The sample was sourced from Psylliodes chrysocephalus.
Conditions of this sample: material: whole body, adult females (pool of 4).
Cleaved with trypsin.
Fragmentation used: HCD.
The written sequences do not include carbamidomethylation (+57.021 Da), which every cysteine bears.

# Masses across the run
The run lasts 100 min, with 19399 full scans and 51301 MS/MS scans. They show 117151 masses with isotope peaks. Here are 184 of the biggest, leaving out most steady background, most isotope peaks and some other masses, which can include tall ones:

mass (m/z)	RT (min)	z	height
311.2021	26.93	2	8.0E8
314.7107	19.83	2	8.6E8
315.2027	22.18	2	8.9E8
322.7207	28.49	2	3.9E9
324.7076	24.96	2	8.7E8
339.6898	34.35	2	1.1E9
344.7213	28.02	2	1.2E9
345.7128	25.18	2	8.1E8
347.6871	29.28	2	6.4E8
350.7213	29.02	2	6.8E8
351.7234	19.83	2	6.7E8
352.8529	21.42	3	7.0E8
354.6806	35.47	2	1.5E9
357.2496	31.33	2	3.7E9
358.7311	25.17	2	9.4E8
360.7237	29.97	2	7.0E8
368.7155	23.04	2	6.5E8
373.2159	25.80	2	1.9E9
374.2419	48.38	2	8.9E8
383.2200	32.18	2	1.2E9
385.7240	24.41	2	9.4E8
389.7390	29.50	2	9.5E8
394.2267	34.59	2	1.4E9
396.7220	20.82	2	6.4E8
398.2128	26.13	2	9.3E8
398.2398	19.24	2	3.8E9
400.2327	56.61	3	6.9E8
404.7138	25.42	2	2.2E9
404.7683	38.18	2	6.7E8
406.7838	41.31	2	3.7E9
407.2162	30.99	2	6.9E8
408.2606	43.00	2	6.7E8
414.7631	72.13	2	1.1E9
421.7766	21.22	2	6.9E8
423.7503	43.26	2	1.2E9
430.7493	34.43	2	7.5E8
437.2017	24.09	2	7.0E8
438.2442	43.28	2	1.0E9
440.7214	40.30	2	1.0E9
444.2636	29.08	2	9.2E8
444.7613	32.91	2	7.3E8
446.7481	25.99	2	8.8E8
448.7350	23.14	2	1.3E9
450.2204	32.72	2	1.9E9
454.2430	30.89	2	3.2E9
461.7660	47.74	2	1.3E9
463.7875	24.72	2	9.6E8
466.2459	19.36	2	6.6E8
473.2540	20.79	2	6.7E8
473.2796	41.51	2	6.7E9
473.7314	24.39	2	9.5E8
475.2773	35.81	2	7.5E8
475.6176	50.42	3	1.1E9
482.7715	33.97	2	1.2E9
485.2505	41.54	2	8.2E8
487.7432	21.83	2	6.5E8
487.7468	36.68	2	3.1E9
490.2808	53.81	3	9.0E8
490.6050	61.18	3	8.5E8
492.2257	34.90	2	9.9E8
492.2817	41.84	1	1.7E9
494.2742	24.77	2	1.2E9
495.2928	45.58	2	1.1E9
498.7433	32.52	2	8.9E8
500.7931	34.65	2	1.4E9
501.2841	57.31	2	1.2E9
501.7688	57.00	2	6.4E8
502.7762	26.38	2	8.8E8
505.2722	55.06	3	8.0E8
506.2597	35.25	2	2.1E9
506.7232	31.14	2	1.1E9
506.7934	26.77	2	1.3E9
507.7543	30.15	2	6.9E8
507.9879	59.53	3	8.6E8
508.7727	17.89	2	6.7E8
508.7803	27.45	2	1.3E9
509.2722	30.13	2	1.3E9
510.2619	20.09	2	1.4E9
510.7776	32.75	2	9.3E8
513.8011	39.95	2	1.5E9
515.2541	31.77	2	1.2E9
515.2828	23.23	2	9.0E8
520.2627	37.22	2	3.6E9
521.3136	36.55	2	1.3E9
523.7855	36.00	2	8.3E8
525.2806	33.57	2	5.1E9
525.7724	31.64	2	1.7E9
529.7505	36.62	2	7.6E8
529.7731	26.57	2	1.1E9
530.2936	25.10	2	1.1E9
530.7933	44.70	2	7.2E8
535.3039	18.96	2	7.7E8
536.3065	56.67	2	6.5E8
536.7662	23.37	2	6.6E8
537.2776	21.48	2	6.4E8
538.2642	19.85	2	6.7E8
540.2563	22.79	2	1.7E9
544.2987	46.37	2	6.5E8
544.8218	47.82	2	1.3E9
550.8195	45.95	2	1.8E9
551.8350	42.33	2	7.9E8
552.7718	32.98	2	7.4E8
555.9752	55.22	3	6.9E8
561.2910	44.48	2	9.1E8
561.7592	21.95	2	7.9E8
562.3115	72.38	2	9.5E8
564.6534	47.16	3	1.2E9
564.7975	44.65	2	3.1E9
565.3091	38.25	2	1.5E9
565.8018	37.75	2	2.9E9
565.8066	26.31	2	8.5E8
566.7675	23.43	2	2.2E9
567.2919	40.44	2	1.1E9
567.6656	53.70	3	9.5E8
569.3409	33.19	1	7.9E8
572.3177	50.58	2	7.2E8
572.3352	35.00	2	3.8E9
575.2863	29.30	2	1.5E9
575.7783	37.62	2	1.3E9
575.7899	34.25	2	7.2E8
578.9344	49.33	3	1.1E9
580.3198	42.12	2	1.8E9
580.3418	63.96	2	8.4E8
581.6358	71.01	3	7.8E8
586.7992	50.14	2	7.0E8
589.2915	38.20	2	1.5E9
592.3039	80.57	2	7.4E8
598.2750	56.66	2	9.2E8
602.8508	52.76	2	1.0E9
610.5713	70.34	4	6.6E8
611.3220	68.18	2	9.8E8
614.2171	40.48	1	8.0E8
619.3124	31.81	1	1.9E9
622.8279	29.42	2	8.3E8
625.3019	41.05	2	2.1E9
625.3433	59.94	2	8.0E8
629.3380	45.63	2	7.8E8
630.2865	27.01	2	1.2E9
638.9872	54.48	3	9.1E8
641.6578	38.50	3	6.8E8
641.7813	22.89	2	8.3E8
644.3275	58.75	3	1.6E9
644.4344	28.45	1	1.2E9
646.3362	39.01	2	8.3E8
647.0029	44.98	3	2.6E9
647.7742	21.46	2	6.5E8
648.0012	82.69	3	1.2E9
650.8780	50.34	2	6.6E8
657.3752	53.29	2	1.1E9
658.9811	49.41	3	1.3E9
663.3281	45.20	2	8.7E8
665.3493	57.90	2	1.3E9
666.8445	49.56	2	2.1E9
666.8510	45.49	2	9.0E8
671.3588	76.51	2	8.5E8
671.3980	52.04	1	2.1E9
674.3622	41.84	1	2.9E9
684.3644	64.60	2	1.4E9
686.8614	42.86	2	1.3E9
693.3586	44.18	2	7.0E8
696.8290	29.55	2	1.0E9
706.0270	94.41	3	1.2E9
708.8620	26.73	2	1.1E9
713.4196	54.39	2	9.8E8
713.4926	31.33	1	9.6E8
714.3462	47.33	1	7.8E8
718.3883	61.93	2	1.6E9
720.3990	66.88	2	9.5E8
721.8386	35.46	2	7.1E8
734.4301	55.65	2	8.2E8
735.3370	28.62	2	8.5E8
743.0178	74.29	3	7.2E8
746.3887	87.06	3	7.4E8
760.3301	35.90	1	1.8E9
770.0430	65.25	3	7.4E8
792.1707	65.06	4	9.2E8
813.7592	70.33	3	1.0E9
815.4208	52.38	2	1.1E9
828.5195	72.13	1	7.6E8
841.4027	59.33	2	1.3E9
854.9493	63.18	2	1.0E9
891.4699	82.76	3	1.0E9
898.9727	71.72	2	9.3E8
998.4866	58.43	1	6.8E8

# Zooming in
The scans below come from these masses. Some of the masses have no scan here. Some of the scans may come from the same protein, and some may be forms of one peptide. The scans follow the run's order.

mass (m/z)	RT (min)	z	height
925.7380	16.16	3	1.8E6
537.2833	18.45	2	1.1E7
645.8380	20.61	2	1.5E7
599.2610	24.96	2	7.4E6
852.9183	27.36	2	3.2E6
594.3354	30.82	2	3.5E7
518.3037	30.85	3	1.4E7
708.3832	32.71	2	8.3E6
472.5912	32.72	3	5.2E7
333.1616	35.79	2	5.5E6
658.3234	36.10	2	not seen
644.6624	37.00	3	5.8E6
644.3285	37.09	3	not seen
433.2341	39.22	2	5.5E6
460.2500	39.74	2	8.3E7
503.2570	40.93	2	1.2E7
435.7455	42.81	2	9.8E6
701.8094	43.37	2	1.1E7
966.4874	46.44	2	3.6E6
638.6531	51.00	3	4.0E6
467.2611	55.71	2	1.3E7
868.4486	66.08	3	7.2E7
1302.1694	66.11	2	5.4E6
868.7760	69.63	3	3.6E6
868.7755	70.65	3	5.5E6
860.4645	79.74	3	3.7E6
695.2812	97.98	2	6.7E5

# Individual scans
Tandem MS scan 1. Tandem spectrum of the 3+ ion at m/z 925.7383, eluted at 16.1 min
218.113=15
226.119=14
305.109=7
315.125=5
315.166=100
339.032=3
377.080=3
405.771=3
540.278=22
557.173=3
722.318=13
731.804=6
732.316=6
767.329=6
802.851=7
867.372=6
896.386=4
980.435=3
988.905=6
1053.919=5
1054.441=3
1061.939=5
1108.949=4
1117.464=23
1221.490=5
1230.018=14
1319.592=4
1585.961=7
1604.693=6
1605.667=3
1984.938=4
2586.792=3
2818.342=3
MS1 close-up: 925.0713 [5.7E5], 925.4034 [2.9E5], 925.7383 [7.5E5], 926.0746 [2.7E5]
What it could be:
  STHSTAHPEAAEEGGAAEGGEEQPQPAQ via the M+2 peak | 0.90
Source protein: c-Myc-binding protein (PSYICH_LOCUS14790, A0A9P0D822)
Interpreted peaks: y2 218.113, internal-QP 226.119, y3 315.166, y5 540.278, b7 722.318, b15++ 731.804, b16++ 767.329, b17++ 802.851, b18++ 867.372, b21++ 988.905, b23-NH3++ 1108.949, b23++ 1117.464, b25++ 1230.018, b17 1604.693

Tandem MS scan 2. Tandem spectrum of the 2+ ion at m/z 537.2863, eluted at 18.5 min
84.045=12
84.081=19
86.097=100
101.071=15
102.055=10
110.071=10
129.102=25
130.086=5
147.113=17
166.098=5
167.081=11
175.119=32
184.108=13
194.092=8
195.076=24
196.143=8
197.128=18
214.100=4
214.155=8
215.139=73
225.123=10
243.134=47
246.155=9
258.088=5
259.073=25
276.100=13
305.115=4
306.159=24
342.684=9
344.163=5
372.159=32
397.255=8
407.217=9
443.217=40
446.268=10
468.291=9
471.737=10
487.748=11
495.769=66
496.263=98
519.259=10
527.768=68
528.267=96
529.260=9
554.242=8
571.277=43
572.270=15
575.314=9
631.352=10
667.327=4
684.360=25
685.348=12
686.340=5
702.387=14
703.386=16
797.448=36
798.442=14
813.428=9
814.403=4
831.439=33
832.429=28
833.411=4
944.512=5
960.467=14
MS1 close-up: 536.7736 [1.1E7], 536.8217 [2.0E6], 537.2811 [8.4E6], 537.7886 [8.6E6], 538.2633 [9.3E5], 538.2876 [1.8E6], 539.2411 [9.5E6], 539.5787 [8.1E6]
What it could be:
  LEEAYAHIK | 0.99
Source protein: c-Myc-binding protein (PSYICH_LOCUS14790, A0A9P0D822)
Interpreted peaks: imm. E-H2O 84.045, imm. K-NH3 84.081, imm. L/I 86.097, imm. E 102.055, imm. H 110.071, y1-H2O 129.102, y1-NH3 130.086, y1 147.113, a2 215.139, b2-H2O 225.123, b2 243.134, y3 397.255, y7-H2O++ 407.217, b4 443.217, y4 468.291, y8-H2O++ 471.737, y5 631.352, y6 702.387, y7-H2O 813.428, y7-NH3 814.403, y7 831.439, y8 960.467

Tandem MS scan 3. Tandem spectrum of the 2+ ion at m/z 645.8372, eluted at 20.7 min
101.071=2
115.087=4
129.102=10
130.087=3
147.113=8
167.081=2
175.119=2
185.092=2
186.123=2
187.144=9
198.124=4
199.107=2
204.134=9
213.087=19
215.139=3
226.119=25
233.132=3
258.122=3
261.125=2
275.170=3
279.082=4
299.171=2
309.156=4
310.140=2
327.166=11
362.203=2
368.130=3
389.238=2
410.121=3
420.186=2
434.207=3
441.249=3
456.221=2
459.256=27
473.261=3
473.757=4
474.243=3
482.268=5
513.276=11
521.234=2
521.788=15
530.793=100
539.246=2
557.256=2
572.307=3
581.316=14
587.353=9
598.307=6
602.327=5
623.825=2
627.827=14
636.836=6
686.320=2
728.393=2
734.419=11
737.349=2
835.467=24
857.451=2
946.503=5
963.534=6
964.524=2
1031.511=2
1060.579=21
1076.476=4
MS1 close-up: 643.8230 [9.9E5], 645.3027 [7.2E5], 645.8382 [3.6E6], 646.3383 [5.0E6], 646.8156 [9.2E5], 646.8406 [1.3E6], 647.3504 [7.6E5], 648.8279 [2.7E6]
What it could be:
  [Acetyl]-STPQTFKPSAGK | 0.99
Source protein: c-Myc-binding protein (PSYICH_LOCUS14790, A0A9P0D822)
Interpreted peaks: imm. Q 101.071, y1-H2O 129.102, y1-NH3 130.087, y1 147.113, internal-PS-H2O 167.081, internal-PS 185.092, y2-H2O 186.123, internal-PQ-CO 198.124, internal-TP 199.107, y2 204.134, b2-H2O 213.087, internal-PQ 226.119, y3 275.170, internal-TPQ-H2O 309.156, b3-H2O 310.140, internal-TPQ 327.166, y4 362.203, y5-H2O 441.249, y5 459.256, y9-H2O++ 473.261, y9-NH3++ 473.757, y9++ 482.268, y10-H2O++ 521.788, y10++ 530.793, b5-H2O 539.246, b5 557.256, y11-H2O++ 572.307, y11++ 581.316, y6 587.353, internal-PQTFK 602.327, parent-H2O++ 636.836, b6-H2O 686.320, y7 734.419, y8 835.467, y9-NH3 946.503, y9 963.534, y10 1060.579

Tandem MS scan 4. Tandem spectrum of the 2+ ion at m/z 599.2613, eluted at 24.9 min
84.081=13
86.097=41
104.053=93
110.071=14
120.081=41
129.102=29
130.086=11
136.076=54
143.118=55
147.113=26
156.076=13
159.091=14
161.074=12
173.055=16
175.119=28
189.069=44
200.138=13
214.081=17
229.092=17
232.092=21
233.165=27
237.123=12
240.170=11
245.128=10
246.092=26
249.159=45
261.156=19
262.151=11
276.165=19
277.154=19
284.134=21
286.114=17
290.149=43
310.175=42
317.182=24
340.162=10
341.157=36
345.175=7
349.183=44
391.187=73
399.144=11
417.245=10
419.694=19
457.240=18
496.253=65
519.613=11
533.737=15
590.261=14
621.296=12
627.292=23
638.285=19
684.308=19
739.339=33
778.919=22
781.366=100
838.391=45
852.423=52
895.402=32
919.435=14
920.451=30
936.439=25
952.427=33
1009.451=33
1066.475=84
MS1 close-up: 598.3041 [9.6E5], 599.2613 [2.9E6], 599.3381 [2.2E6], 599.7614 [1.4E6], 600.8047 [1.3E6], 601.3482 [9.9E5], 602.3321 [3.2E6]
What it could be:
  MGGGGGPGMFSSR | 0.99
Source protein: RRM domain-containing protein (PSYICH_LOCUS14638, A0A9P0D8Q2)
Interpreted peaks: imm. M 104.053, imm. F 120.081, a2 161.074, y1 175.119, b2 189.069, internal-GGGG 229.092, y2-NH3 245.128, b3 246.092, y2 262.151, y3 349.183, y7++ 391.187, b6-H2O 399.144, y8++ 419.694, y4 496.253, y12++ 533.737, parent-H2O++ 590.261, y5 627.292, y6 684.308, y7 781.366, y8 838.391, y9 895.402, y10 952.427, y11 1009.451, y12 1066.475

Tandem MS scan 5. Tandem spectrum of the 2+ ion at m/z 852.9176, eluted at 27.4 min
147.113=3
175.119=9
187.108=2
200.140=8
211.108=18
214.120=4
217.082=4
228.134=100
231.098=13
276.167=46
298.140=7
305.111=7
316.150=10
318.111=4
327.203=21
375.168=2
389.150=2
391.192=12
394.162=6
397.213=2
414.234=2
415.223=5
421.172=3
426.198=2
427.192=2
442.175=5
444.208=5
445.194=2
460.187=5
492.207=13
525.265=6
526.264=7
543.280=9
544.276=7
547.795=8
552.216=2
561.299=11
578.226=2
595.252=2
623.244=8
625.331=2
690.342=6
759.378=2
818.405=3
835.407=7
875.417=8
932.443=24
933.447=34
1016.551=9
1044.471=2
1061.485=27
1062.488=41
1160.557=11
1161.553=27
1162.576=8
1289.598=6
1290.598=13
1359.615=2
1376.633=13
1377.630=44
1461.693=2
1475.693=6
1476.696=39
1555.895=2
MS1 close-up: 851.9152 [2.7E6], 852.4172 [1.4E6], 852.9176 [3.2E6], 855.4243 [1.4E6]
What it could be:
  VQVSEVEGGQEGIDTR via the M+2 peak | 0.99
Source protein: c-Myc-binding protein (PSYICH_LOCUS14790, A0A9P0D822)
Interpreted peaks: y1 175.119, internal-VS 187.108, a2 200.140, b2-NH3 211.108, internal-SE 217.082, b2 228.134, y2 276.167, internal-VSE-H2O 298.140, internal-VSE 316.150, b3 327.203, y3 391.192, b4-NH3 397.213, b4 414.234, internal-QVSE 444.208, internal-SEVE 445.194, b5-H2O 525.265, b5-H2O isotope 526.264, b5 543.280, y5-NH3 544.276, y5 561.299, y6 690.342, y7 818.405, y8 875.417, y9 932.443, y9 isotope 933.447, y10 1061.485, y10 isotope 1062.488, y11 1160.557, y11 isotope 1161.553, y12 1289.598, y12 isotope 1290.598, y13 1376.633, y13 isotope 1377.630, y14 1475.693, y14 isotope 1476.696

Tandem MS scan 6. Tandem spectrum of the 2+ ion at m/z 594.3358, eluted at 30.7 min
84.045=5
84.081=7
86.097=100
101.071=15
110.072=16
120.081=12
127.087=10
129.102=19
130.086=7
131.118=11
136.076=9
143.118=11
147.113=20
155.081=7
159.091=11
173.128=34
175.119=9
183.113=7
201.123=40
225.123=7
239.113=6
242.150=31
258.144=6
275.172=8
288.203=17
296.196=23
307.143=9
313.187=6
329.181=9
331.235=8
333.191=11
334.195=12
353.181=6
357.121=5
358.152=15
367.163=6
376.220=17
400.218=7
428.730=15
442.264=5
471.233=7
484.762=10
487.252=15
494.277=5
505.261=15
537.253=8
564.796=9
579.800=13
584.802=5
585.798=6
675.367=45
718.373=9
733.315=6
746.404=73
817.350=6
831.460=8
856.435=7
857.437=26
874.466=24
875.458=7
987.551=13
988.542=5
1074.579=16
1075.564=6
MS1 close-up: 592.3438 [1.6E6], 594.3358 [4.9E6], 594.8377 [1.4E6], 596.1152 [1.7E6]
What it could be:
  LSLQAGLETQK | 0.99
Source protein: c-Myc-binding protein (PSYICH_LOCUS14790, A0A9P0D822)
Interpreted peaks: imm. E-H2O 84.045, imm. K-NH3 84.081, imm. L/I 86.097, imm. Q 101.071, y1-H2O 129.102, y1-NH3 130.086, y1 147.113, a2 173.128, b2-H2O 183.113, b2 201.123, internal-LQ 242.150, y2-NH3 258.144, y2 275.172, b3-H2O 296.196, internal-LQA 313.187, y6-H2O++ 329.181, y3 376.220, internal-SLQA 400.218, y8-H2O++ 428.730, b4 442.264, y4-H2O 487.252, y9++ 494.277, y4 505.261, y6 675.367, y7 746.404, y8-NH3 857.437, y8 874.466, y9 987.551, y10 1074.579

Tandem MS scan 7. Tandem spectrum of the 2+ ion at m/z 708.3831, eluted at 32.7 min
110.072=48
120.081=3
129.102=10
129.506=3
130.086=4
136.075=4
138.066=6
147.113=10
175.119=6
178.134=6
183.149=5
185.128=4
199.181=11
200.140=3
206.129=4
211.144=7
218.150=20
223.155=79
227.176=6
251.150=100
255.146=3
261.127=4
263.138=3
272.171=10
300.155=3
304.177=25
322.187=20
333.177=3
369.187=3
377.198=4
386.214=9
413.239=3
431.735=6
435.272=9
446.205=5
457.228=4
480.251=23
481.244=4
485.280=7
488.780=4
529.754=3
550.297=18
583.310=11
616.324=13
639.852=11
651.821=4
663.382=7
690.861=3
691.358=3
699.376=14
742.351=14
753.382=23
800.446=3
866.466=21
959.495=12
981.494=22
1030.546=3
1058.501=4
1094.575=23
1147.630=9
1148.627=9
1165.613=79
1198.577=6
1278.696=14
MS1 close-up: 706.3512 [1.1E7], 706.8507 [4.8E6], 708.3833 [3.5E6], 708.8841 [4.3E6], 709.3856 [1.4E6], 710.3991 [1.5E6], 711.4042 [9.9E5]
What it could be:
  HLALDIHMVNPR | 0.99
Source protein: Large ribosomal subunit protein uL6 (PSYICH_LOCUS4786, A0A9P0CHS1)
Interpreted peaks: imm. H 110.072, y1 175.119, internal-LA 185.128, a2 223.155, b2 251.150, y2-NH3 255.146, y2 272.171, internal-ALD 300.155, b3-H2O 304.177, b3 322.187, y3-NH3 369.187, y6++ 377.198, y3 386.214, internal-LALD 413.239, b4 435.272, y4 485.280, b5 550.297, y10++ 583.310, y5 616.324, y11++ 639.852, b6 663.382, parent-H2O++ 699.376, y6 753.382, b7 800.446, y7 866.466, y8 981.494, b9 1030.546, y9 1094.575, y10 1165.613, y11 1278.696
Looks chimeric with: LLDDPRFPEDAK (2+), giving y1 147.113, y2 218.150, b2 227.176, y3 333.177, b4 457.228, y8 959.495, b10 1198.577

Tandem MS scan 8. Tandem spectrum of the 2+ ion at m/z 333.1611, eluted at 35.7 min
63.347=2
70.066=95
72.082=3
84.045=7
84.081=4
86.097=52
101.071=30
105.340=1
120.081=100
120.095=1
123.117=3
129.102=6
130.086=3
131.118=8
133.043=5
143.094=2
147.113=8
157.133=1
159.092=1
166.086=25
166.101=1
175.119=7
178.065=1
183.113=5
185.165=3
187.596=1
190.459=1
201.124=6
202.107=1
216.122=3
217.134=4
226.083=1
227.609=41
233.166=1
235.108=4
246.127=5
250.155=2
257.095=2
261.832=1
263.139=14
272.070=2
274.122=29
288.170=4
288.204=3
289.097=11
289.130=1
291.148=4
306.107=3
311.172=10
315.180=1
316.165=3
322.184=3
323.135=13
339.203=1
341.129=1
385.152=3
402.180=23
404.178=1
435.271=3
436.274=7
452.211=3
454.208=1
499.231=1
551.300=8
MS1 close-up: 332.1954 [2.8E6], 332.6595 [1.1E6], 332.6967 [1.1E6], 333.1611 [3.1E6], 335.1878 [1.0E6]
What it could be: no confident match

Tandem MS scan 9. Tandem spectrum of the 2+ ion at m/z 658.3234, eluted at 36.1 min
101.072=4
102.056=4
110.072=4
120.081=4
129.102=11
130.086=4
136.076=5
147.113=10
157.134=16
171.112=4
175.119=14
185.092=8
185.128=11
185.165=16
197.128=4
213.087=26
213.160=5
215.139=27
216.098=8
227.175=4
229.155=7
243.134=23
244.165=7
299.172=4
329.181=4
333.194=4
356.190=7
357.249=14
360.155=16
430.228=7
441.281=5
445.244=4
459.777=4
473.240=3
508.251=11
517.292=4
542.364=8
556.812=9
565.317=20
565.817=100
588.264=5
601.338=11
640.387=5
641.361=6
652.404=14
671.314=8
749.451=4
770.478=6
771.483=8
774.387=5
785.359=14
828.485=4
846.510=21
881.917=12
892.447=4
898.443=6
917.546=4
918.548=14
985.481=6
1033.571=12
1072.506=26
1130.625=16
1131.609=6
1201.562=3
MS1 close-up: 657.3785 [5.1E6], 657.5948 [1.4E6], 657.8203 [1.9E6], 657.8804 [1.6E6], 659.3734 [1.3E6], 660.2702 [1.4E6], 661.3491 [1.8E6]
What it could be: no peptide assigned

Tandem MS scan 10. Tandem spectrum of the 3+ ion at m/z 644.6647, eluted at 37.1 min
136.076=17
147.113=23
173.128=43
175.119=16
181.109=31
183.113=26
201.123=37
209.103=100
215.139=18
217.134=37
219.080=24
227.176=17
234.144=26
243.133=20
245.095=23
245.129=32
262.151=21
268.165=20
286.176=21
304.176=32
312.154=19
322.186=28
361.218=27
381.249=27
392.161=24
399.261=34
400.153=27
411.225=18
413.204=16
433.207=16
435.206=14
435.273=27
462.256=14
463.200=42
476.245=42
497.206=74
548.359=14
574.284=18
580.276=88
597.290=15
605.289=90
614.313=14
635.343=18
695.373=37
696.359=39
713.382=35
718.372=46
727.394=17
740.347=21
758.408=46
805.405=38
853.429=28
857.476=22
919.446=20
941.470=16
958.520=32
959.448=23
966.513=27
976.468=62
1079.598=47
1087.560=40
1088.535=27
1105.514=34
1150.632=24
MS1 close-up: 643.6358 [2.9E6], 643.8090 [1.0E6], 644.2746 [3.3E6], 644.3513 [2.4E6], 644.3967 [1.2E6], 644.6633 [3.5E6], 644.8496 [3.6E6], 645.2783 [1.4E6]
What it could be:
  QKDELVIEGNSLEDVSR via the M+1 peak | 0.99
Source protein: Large ribosomal subunit protein uL6 (PSYICH_LOCUS4786, A0A9P0CHS1)
Interpreted peaks: y1 175.119, y2 262.151, y3 361.218, y4 476.245, b5-NH3 597.290, y5 605.289, b5 614.313, b6-H2O 695.373, b6-NH3 696.359, b6 713.382, y6 718.372, y7 805.405, y8 919.446, y9-NH3 959.448, y9 976.468, y10 1105.514

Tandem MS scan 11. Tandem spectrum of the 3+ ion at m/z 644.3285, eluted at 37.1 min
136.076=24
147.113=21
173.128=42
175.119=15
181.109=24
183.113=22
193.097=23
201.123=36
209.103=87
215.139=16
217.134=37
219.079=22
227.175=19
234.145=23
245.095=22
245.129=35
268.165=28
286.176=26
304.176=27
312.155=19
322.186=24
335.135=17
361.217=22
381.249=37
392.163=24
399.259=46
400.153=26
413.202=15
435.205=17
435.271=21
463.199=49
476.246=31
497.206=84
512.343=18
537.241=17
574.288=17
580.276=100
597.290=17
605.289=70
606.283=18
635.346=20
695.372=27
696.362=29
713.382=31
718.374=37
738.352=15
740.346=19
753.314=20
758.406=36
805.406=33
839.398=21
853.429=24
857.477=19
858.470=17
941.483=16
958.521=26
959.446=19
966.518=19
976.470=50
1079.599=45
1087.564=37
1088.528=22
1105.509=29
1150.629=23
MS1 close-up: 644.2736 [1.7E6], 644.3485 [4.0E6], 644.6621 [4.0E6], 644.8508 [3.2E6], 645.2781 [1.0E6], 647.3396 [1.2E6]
What it could be:
  QKDELVIEGNSLEDVSR | 0.99
Source protein: Large ribosomal subunit protein uL6 (PSYICH_LOCUS4786, A0A9P0CHS1)
Interpreted peaks: y1 175.119, y3 361.217, y4 476.246, b5-NH3 597.290, y5 605.289, b6-H2O 695.372, b6-NH3 696.362, b6 713.382, y6 718.374, y7 805.406, y9-NH3 959.446, y9 976.470, y10 1105.509
Looks chimeric with: VTETVLAYTYK (2+), giving y1 147.113, b2 201.123, y4 574.288, y6 758.406, y7 857.477, y8 958.521, y9 1087.564

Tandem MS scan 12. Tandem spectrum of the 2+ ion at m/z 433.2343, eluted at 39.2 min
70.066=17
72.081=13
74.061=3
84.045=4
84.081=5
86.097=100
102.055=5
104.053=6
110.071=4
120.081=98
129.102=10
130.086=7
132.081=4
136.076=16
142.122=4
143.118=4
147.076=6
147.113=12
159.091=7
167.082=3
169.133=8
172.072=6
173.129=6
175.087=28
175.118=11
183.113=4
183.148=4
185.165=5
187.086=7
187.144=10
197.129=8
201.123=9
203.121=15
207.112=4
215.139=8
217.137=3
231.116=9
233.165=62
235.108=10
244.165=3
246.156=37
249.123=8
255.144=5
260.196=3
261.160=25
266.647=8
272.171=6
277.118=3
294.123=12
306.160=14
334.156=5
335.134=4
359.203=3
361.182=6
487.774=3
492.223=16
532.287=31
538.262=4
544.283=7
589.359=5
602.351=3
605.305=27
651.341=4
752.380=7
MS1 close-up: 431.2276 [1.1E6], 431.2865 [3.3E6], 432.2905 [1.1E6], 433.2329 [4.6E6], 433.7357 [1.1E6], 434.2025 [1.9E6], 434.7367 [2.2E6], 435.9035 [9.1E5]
What it could be:
  LFIMDAR | 0.90
Interpreted peaks: imm. L/I 86.097, imm. M 104.053, imm. F 120.081, y1 175.118, a2 233.165, y2 246.156, b2 261.160, y3 361.182, y4 492.223, y5 605.305, y6 752.380

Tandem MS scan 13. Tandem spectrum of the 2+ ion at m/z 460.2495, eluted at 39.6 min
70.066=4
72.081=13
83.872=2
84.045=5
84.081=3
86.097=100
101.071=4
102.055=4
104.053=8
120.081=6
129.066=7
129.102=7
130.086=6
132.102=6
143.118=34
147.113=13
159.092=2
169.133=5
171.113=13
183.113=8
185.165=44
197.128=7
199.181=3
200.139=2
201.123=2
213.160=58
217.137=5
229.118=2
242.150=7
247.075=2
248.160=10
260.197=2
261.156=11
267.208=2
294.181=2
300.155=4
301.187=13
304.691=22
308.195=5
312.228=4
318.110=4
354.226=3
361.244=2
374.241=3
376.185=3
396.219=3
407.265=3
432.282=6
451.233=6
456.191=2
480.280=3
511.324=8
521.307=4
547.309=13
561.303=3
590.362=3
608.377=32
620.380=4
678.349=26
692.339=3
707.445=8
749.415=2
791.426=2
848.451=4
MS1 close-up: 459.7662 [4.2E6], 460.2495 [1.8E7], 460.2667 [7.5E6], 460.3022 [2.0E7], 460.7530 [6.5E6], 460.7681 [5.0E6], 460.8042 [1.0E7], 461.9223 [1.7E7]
What it could be:
  AGIMDALTK | 0.99
Source protein: c-Myc-binding protein (PSYICH_LOCUS14790, A0A9P0D822)
Interpreted peaks: imm. K-NH3 84.081, imm. L/I 86.097, a2 101.071, imm. M 104.053, b2 129.066, y1-H2O 129.102, y1-NH3 130.086, y1 147.113, b3 242.150, y2 248.160, internal-MDA 318.110, y3 361.244, y7++ 396.219, y4 432.282, y5 547.309, y6 678.349, y7 791.426, y8 848.451
Looks chimeric with: GLEVFINK (2+), giving b2 171.113, y2 261.156, b3 300.155, y3 374.241, y4 521.307, y5 620.380, y6 749.415

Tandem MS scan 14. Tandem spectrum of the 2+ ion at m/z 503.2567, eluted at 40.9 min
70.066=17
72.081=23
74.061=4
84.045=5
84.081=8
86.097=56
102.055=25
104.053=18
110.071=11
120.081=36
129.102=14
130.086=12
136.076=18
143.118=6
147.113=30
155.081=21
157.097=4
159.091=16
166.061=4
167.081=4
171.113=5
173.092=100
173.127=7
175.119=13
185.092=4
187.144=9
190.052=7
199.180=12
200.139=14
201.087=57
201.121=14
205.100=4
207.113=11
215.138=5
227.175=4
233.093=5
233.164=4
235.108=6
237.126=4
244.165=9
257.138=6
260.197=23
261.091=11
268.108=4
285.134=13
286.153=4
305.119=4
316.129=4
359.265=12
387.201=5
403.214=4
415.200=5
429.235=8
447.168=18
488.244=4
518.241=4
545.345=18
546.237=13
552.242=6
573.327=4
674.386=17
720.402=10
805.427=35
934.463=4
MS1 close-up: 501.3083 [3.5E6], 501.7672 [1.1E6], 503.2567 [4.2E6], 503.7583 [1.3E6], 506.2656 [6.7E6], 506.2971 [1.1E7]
What it could be:
  AEMEWVIK | 0.99
Source protein: RRM domain-containing protein (PSYICH_LOCUS14638, A0A9P0D8Q2)
Interpreted peaks: imm. V 72.081, imm. E-H2O 84.045, imm. K-NH3 84.081, imm. L/I 86.097, imm. E 102.055, imm. M 104.053, y1-H2O 129.102, y1-NH3 130.086, y1 147.113, imm. W 159.091, a2 173.092, b2 201.087, internal-EM-CO 233.093, y2 260.197, internal-EM 261.091, internal-WV 286.153, internal-EW 316.129, y3 359.265, y6++ 403.214, internal-EWV 415.200, internal-MEW 447.168, y4 545.345, internal-MEWV 546.237, y5 674.386, y6 805.427, y7 934.463

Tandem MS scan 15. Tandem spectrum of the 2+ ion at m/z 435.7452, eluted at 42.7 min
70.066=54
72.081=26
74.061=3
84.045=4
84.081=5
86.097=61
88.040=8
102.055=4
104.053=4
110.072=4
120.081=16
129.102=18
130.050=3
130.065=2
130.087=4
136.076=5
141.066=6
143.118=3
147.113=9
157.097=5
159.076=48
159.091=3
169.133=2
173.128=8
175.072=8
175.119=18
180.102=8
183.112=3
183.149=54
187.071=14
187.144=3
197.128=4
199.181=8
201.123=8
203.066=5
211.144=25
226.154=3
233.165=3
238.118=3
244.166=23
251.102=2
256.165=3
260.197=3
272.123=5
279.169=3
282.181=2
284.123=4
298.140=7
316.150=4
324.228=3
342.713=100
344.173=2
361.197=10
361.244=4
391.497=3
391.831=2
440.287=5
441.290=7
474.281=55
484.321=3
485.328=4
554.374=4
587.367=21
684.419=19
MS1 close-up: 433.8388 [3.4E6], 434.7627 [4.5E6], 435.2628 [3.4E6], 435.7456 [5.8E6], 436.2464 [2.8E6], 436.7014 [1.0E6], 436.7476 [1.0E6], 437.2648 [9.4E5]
What it could be:
  DAPIIWR | 0.98
Source protein: Iron-sulfur protein NUBPL (PSYICH_LOCUS1525, A0A9P0CC58)
Interpreted peaks: imm. P 70.066, imm. L/I 86.097, a1 88.040, a2 159.076, imm. W 159.091, y1 175.119, internal-PI-CO 183.149, b2 187.071, internal-PI 211.144, internal-API 282.181, b3 284.123, internal-PII 324.228, y5++ 342.713, y2-NH3 344.173, y2 361.197, y3 474.281, y4 587.367, y5 684.419

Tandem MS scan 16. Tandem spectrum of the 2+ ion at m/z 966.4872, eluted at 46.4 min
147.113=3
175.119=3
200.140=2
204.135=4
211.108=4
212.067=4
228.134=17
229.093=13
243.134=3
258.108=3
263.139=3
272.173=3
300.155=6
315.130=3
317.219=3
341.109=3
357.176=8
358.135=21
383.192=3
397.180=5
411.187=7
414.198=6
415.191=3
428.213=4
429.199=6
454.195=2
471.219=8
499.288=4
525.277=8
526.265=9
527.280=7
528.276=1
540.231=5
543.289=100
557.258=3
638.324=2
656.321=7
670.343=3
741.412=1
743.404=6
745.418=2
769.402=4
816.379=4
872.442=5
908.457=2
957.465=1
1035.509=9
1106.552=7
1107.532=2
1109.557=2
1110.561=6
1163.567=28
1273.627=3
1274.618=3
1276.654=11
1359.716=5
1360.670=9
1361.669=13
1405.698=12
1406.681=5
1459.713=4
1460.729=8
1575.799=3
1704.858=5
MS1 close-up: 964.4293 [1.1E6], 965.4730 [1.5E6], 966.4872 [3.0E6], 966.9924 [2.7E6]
What it could be:
  VQEGIEIGAYESIPGNQK | 0.99
Source protein: Uncharacterized protein (PSYICH_LOCUS12329, A0A9P0GIT2)
Interpreted peaks: y1 147.113, a2 200.140, b2-NH3 211.108, b2 228.134, internal-IE 243.134, internal-QE 258.108, internal-EGI 300.155, internal-QEG 315.130, b3 357.176, internal-PGNQ 397.180, b4 414.198, internal-QEGI 428.213, internal-EGIE 429.199, a5 499.288, y5-NH3 526.265, b5 527.280, y5 543.289, b6 656.321, a7 741.412, y7 743.404, b7 769.402, y8 872.442, y9 1035.509, y10 1106.552, y11 1163.567, y12 1276.654, y13 1405.698, y15 1575.799, y16 1704.858

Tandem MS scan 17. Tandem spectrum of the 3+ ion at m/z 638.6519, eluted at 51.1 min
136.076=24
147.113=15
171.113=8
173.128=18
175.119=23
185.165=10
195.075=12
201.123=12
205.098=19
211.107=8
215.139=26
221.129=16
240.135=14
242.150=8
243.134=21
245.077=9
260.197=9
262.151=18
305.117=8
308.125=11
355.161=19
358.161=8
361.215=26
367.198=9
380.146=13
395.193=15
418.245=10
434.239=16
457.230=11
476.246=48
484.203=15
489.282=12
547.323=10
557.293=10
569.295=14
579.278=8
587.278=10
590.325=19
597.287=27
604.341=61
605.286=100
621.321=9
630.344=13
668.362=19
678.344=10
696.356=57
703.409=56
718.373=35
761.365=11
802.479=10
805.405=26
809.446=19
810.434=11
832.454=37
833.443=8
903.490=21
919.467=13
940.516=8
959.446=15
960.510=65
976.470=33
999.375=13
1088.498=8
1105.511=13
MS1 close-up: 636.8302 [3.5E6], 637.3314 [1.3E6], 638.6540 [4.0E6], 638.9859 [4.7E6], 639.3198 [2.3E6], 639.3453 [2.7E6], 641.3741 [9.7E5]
Relative to scan 11, the neutral mass is about 17.03 Da lighter. Shared peaks include that scan's y1, y3, y4, y5, y6, y7, y9 and y10. Moved by the same mass: that scan's b6 to 696.356.
What it could be:
  [Gln->pyro-Glu]-QKDELVIEGNSLEDVSR | 0.99
Source protein: Large ribosomal subunit protein uL6 (PSYICH_LOCUS4786, A0A9P0CHS1)
Interpreted peaks: internal-SL-CO 173.128, y1 175.119, internal-SL 201.123, internal-EL-CO 215.139, b2 240.135, internal-EL 243.134, internal-DE 245.077, y2 262.151, b3 355.161, internal-DEL 358.161, y3 361.215, internal-DELV 457.230, y4 476.246, b4 484.203, a5 569.295, b5-H2O 579.278, y5-H2O 587.278, b5 597.287, y5 605.286, a6 668.362, b6-H2O 678.344, b6 696.356, y6 718.373, y7 805.405, b7 809.446, y9-NH3 959.446, y9 976.470, y10 1105.511

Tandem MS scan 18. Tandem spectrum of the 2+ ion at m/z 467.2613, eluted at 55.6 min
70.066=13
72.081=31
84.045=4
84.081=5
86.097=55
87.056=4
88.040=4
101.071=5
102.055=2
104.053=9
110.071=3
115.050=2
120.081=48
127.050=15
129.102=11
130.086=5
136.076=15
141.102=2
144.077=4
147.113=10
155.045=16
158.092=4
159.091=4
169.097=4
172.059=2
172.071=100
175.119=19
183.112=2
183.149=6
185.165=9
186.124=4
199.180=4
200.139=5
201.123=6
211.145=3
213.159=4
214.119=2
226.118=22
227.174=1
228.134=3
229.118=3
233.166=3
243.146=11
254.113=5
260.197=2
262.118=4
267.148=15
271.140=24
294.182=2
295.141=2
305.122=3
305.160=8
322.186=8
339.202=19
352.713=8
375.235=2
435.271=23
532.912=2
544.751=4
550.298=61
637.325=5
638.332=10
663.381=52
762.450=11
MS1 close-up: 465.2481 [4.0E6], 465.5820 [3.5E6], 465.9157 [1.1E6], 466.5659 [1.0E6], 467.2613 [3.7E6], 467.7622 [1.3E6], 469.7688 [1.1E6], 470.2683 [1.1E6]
What it could be:
  GNVLDLFR | 0.99
Source protein: Major facilitator superfamily (MFS) profile domain-containing protein (PSYICH_LOCUS12134, A0A9P0D7B3)
Interpreted peaks: imm. V 72.081, imm. L/I 86.097, imm. N 87.056, imm. D 88.040, imm. F 120.081, a2 144.077, b2-NH3 155.045, y1-NH3 158.092, b2 172.071, y1 175.119, internal-VL-CO 185.165, internal-NV-CO 186.124, internal-LD-CO 201.123, internal-VL 213.159, internal-NV 214.119, internal-LD 229.118, a3 243.146, b3-NH3 254.113, b3 271.140, y2-NH3 305.160, y2 322.186, y3 435.271, y4 550.298, y5 663.381, y6 762.450

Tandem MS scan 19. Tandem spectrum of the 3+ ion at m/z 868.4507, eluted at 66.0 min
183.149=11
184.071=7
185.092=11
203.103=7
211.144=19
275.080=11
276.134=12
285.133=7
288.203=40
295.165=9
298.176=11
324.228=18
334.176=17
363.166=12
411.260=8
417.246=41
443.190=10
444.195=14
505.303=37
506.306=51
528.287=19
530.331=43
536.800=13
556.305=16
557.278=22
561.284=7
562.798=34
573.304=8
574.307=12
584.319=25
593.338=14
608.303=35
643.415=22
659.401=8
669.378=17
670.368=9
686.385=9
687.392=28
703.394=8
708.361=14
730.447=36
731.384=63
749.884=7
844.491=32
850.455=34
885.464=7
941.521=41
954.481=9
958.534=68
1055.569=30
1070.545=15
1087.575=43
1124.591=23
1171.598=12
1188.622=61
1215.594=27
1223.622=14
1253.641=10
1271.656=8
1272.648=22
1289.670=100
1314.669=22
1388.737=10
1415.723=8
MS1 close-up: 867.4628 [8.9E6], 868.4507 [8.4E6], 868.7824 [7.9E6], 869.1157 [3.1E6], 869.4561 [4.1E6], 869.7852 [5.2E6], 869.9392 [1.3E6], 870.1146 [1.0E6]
What it could be:
  AVYLHFPINCVTTENNSIIEIR | 0.99
Source protein: Large ribosomal subunit protein uL6 (PSYICH_LOCUS4786, A0A9P0CHS1)
Interpreted peaks: internal-PI-CO 183.149, internal-TT-H2O 185.092, internal-TT 203.103, internal-PI 211.144, internal-NC 275.080, internal-HF 285.133, y2 288.203, b3 334.176, y3 417.246, b9++ 528.287, y4 530.331, internal-YLHF 561.284, b5 584.319, b10++ 608.303, y5 643.415, a6 703.394, b12++ 708.361, y6 730.447, b6 731.384, b13-H2O++ 749.884, y7 844.491, b8 941.521, y8 958.534, b9 1055.569, y9-NH3 1070.545, y9 1087.575, y10-NH3 1171.598, y10 1188.622, b10 1215.594, y11-H2O 1271.656, y11-NH3 1272.648, y11 1289.670, b11 1314.669, y12 1388.737, b12 1415.723

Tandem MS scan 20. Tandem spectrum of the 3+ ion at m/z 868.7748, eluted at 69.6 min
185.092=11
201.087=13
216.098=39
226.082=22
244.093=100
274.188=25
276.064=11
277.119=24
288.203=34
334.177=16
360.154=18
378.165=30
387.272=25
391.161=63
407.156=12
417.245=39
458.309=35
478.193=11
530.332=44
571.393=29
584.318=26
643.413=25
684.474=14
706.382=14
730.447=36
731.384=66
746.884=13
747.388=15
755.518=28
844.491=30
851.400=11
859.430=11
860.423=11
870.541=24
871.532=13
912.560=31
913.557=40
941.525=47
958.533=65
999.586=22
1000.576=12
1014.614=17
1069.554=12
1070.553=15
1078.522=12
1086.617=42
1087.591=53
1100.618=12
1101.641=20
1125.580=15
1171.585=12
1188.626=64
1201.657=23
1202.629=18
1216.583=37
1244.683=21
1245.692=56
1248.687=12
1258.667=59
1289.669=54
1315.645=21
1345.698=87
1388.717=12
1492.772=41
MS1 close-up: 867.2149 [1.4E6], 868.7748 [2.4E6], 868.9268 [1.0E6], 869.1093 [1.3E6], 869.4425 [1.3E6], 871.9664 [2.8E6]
Against scan 19, the neutral mass is about 0.97 Da heavier. Shared peaks include that scan's y3, y4, y5, y6, y7, y8, y10 and y11. Moved by the same mass: that scan's b10 to 1216.583, b11 to 1315.645.
What it could be:
  AVYLHFPIN[Deamidated]CVTTENNSIIEIR | 0.98
Source protein: Large ribosomal subunit protein uL6 (PSYICH_LOCUS4786, A0A9P0CHS1)
Interpreted peaks: y2 288.203, b3 334.177, y3 417.245, y4 530.332, b5 584.318, y5 643.413, y6 730.447, b6 731.384, y7 844.491, b8 941.525, y8 958.533, y9-H2O 1069.554, y9-NH3 1070.553, y10-NH3 1171.585, y10 1188.626, b10 1216.583, y11 1289.669, b11 1315.645

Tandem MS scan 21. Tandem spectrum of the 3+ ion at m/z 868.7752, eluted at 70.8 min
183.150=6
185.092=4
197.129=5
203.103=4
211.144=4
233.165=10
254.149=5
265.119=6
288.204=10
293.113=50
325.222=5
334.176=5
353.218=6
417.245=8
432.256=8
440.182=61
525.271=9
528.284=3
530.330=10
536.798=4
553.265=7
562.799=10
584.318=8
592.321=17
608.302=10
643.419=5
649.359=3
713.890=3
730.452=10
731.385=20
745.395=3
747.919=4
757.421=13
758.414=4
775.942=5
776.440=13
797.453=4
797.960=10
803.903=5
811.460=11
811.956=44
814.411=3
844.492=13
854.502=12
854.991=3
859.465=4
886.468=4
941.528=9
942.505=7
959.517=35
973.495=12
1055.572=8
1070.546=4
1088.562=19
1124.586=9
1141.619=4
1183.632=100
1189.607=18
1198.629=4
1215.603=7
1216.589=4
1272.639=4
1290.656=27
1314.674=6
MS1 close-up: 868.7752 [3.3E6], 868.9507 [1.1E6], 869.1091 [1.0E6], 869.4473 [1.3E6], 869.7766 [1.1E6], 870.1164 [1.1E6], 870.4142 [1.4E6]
The same precursor as scan 20. A modification may sit on another residue here, which would move the fragments between the two sites. Recurring here: scan 20's b6, b8, y2, y3, y4, y5, y6 and y7.
What it could be:
  AVYLHFPINCVTTEN[Deamidated]NSIIEIR | 0.98
Source protein: Large ribosomal subunit protein uL6 (PSYICH_LOCUS4786, A0A9P0CHS1)
Interpreted peaks: y2 288.204, b3 334.176, y3 417.245, b9++ 528.284, y4 530.330, b5 584.318, b10++ 608.302, y5 643.419, y6 730.452, b6 731.385, b14-H2O++ 814.411, y7 844.492, b8 941.528, y8 959.517, b9 1055.572, y9-H2O 1070.546, y9 1088.562, y10 1189.607, b10 1215.603, y11-H2O 1272.639, y11 1290.656, b11 1314.674

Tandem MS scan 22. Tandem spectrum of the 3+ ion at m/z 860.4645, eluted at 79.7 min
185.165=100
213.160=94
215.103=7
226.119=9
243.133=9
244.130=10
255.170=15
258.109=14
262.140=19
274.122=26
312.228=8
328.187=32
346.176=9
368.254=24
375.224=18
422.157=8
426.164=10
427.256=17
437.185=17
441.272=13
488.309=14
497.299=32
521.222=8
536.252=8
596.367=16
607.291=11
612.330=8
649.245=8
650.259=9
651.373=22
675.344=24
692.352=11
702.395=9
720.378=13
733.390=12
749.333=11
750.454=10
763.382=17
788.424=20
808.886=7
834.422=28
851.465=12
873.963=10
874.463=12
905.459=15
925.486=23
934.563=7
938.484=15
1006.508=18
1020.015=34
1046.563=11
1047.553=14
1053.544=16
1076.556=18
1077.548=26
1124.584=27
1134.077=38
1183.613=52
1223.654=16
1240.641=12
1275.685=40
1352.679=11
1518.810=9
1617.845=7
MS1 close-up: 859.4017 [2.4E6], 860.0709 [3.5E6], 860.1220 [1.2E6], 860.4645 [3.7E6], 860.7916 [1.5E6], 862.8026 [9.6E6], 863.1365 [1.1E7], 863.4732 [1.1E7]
What it could be:
  VLVDLYEEVDKPEDALVYIIDK via the M+1 peak | 0.90
Source protein: c-Myc-binding protein (PSYICH_LOCUS14790, A0A9P0D822)
Interpreted peaks: a2 185.165, b2 213.160, internal-VD 215.103, y2-H2O 244.130, y2 262.140, b3 312.228, internal-LVD 328.187, y3 375.224, internal-YEE 422.157, b4 427.256, internal-LVDL 441.272, y4 488.309, internal-DLYE 521.222, y5 651.373, b12-NH3++ 692.352, y12++ 702.395, y15++ 873.963, y15++ isotope 874.463, y8 934.563, y16++ 938.484, y17++ 1020.015, y18++ 1076.556, y19++ 1134.077, y20++ 1183.613, y11 1275.685, y13 1518.810

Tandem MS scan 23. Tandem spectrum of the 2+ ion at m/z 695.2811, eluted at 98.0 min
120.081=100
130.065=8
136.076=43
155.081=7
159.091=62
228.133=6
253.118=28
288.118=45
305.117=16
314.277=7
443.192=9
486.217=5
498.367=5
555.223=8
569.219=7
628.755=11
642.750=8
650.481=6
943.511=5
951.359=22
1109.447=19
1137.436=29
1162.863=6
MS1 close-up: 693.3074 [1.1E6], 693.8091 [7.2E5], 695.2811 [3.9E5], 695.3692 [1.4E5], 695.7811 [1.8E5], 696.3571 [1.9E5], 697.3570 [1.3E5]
What it could be: no peptide assigned

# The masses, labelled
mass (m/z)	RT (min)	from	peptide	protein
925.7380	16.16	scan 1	STHSTAHPEAAEEGGAAEGGEEQPQPAQ via the M+2 peak	c-Myc-binding protein (A0A9P0D822)
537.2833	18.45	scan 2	LEEAYAHIK	c-Myc-binding protein (A0A9P0D822)
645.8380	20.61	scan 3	[Acetyl]-STPQTFKPSAGK	c-Myc-binding protein (A0A9P0D822)
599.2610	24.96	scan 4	MGGGGGPGMFSSR	RRM domain-containing protein (A0A9P0D8Q2)
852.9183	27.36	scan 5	VQVSEVEGGQEGIDTR via the M+2 peak	c-Myc-binding protein (A0A9P0D822)
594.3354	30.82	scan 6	LSLQAGLETQK	c-Myc-binding protein (A0A9P0D822)
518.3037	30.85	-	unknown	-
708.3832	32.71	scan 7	HLALDIHMVNPR	Large ribosomal subunit protein uL6 (A0A9P0CHS1)
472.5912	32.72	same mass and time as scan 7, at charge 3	HLALDIHMVNPR	Large ribosomal subunit protein uL6 (A0A9P0CHS1)
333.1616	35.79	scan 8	unknown	-
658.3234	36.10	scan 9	unknown	-
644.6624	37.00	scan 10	QKDELVIEGNSLEDVSR via the M+1 peak	Large ribosomal subunit protein uL6 (A0A9P0CHS1)
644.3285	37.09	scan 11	QKDELVIEGNSLEDVSR	Large ribosomal subunit protein uL6 (A0A9P0CHS1)
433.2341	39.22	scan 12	LFIMDAR	-
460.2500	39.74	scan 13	AGIMDALTK	c-Myc-binding protein (A0A9P0D822)
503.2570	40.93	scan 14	AEMEWVIK	RRM domain-containing protein (A0A9P0D8Q2)
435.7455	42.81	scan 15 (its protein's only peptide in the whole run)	DAPIIWR	Iron-sulfur protein NUBPL (A0A9P0CC58) (rests on one peptide)
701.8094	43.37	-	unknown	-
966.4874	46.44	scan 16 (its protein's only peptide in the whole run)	VQEGIEIGAYESIPGNQK	Uncharacterized protein (A0A9P0GIT2) (rests on one peptide)
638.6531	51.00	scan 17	[Gln->pyro-Glu]-QKDELVIEGNSLEDVSR	Large ribosomal subunit protein uL6 (A0A9P0CHS1)
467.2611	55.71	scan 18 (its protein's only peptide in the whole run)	GNVLDLFR	Major facilitator superfamily (MFS) profile domain-containing protein (A0A9P0D7B3) (rests on one peptide)
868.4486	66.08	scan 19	AVYLHFPINCVTTENNSIIEIR	Large ribosomal subunit protein uL6 (A0A9P0CHS1)
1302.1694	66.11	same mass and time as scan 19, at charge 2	AVYLHFPINCVTTENNSIIEIR	Large ribosomal subunit protein uL6 (A0A9P0CHS1)
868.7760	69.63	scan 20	AVYLHFPIN[Deamidated]CVTTENNSIIEIR	Large ribosomal subunit protein uL6 (A0A9P0CHS1)
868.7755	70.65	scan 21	AVYLHFPINCVTTEN[Deamidated]NSIIEIR	Large ribosomal subunit protein uL6 (A0A9P0CHS1)
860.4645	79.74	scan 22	VLVDLYEEVDKPEDALVYIIDK via the M+1 peak	c-Myc-binding protein (A0A9P0D822)
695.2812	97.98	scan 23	unknown	-

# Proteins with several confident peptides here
- Scans 1, 2, 3, 5, 6, 13 and 22: 7 peptides of c-Myc-binding protein (PSYICH_LOCUS14790, A0A9P0D822). These scans cover residues 2-13, 24-65, 71-79 and 90-133 of its 133 residues.
- Scans 4 and 14: 2 peptides of RRM domain-containing protein (PSYICH_LOCUS14638, A0A9P0D8Q2). These scans cover residues 92-99 and 210-222 of its 384 residues.
- Scans 7, 10, 11, 17, 19, 20 and 21: 3 peptides of Large ribosomal subunit protein uL6 (PSYICH_LOCUS4786, A0A9P0CHS1). These scans cover residues 40-51, 92-113 and 138-154 of its 188 residues.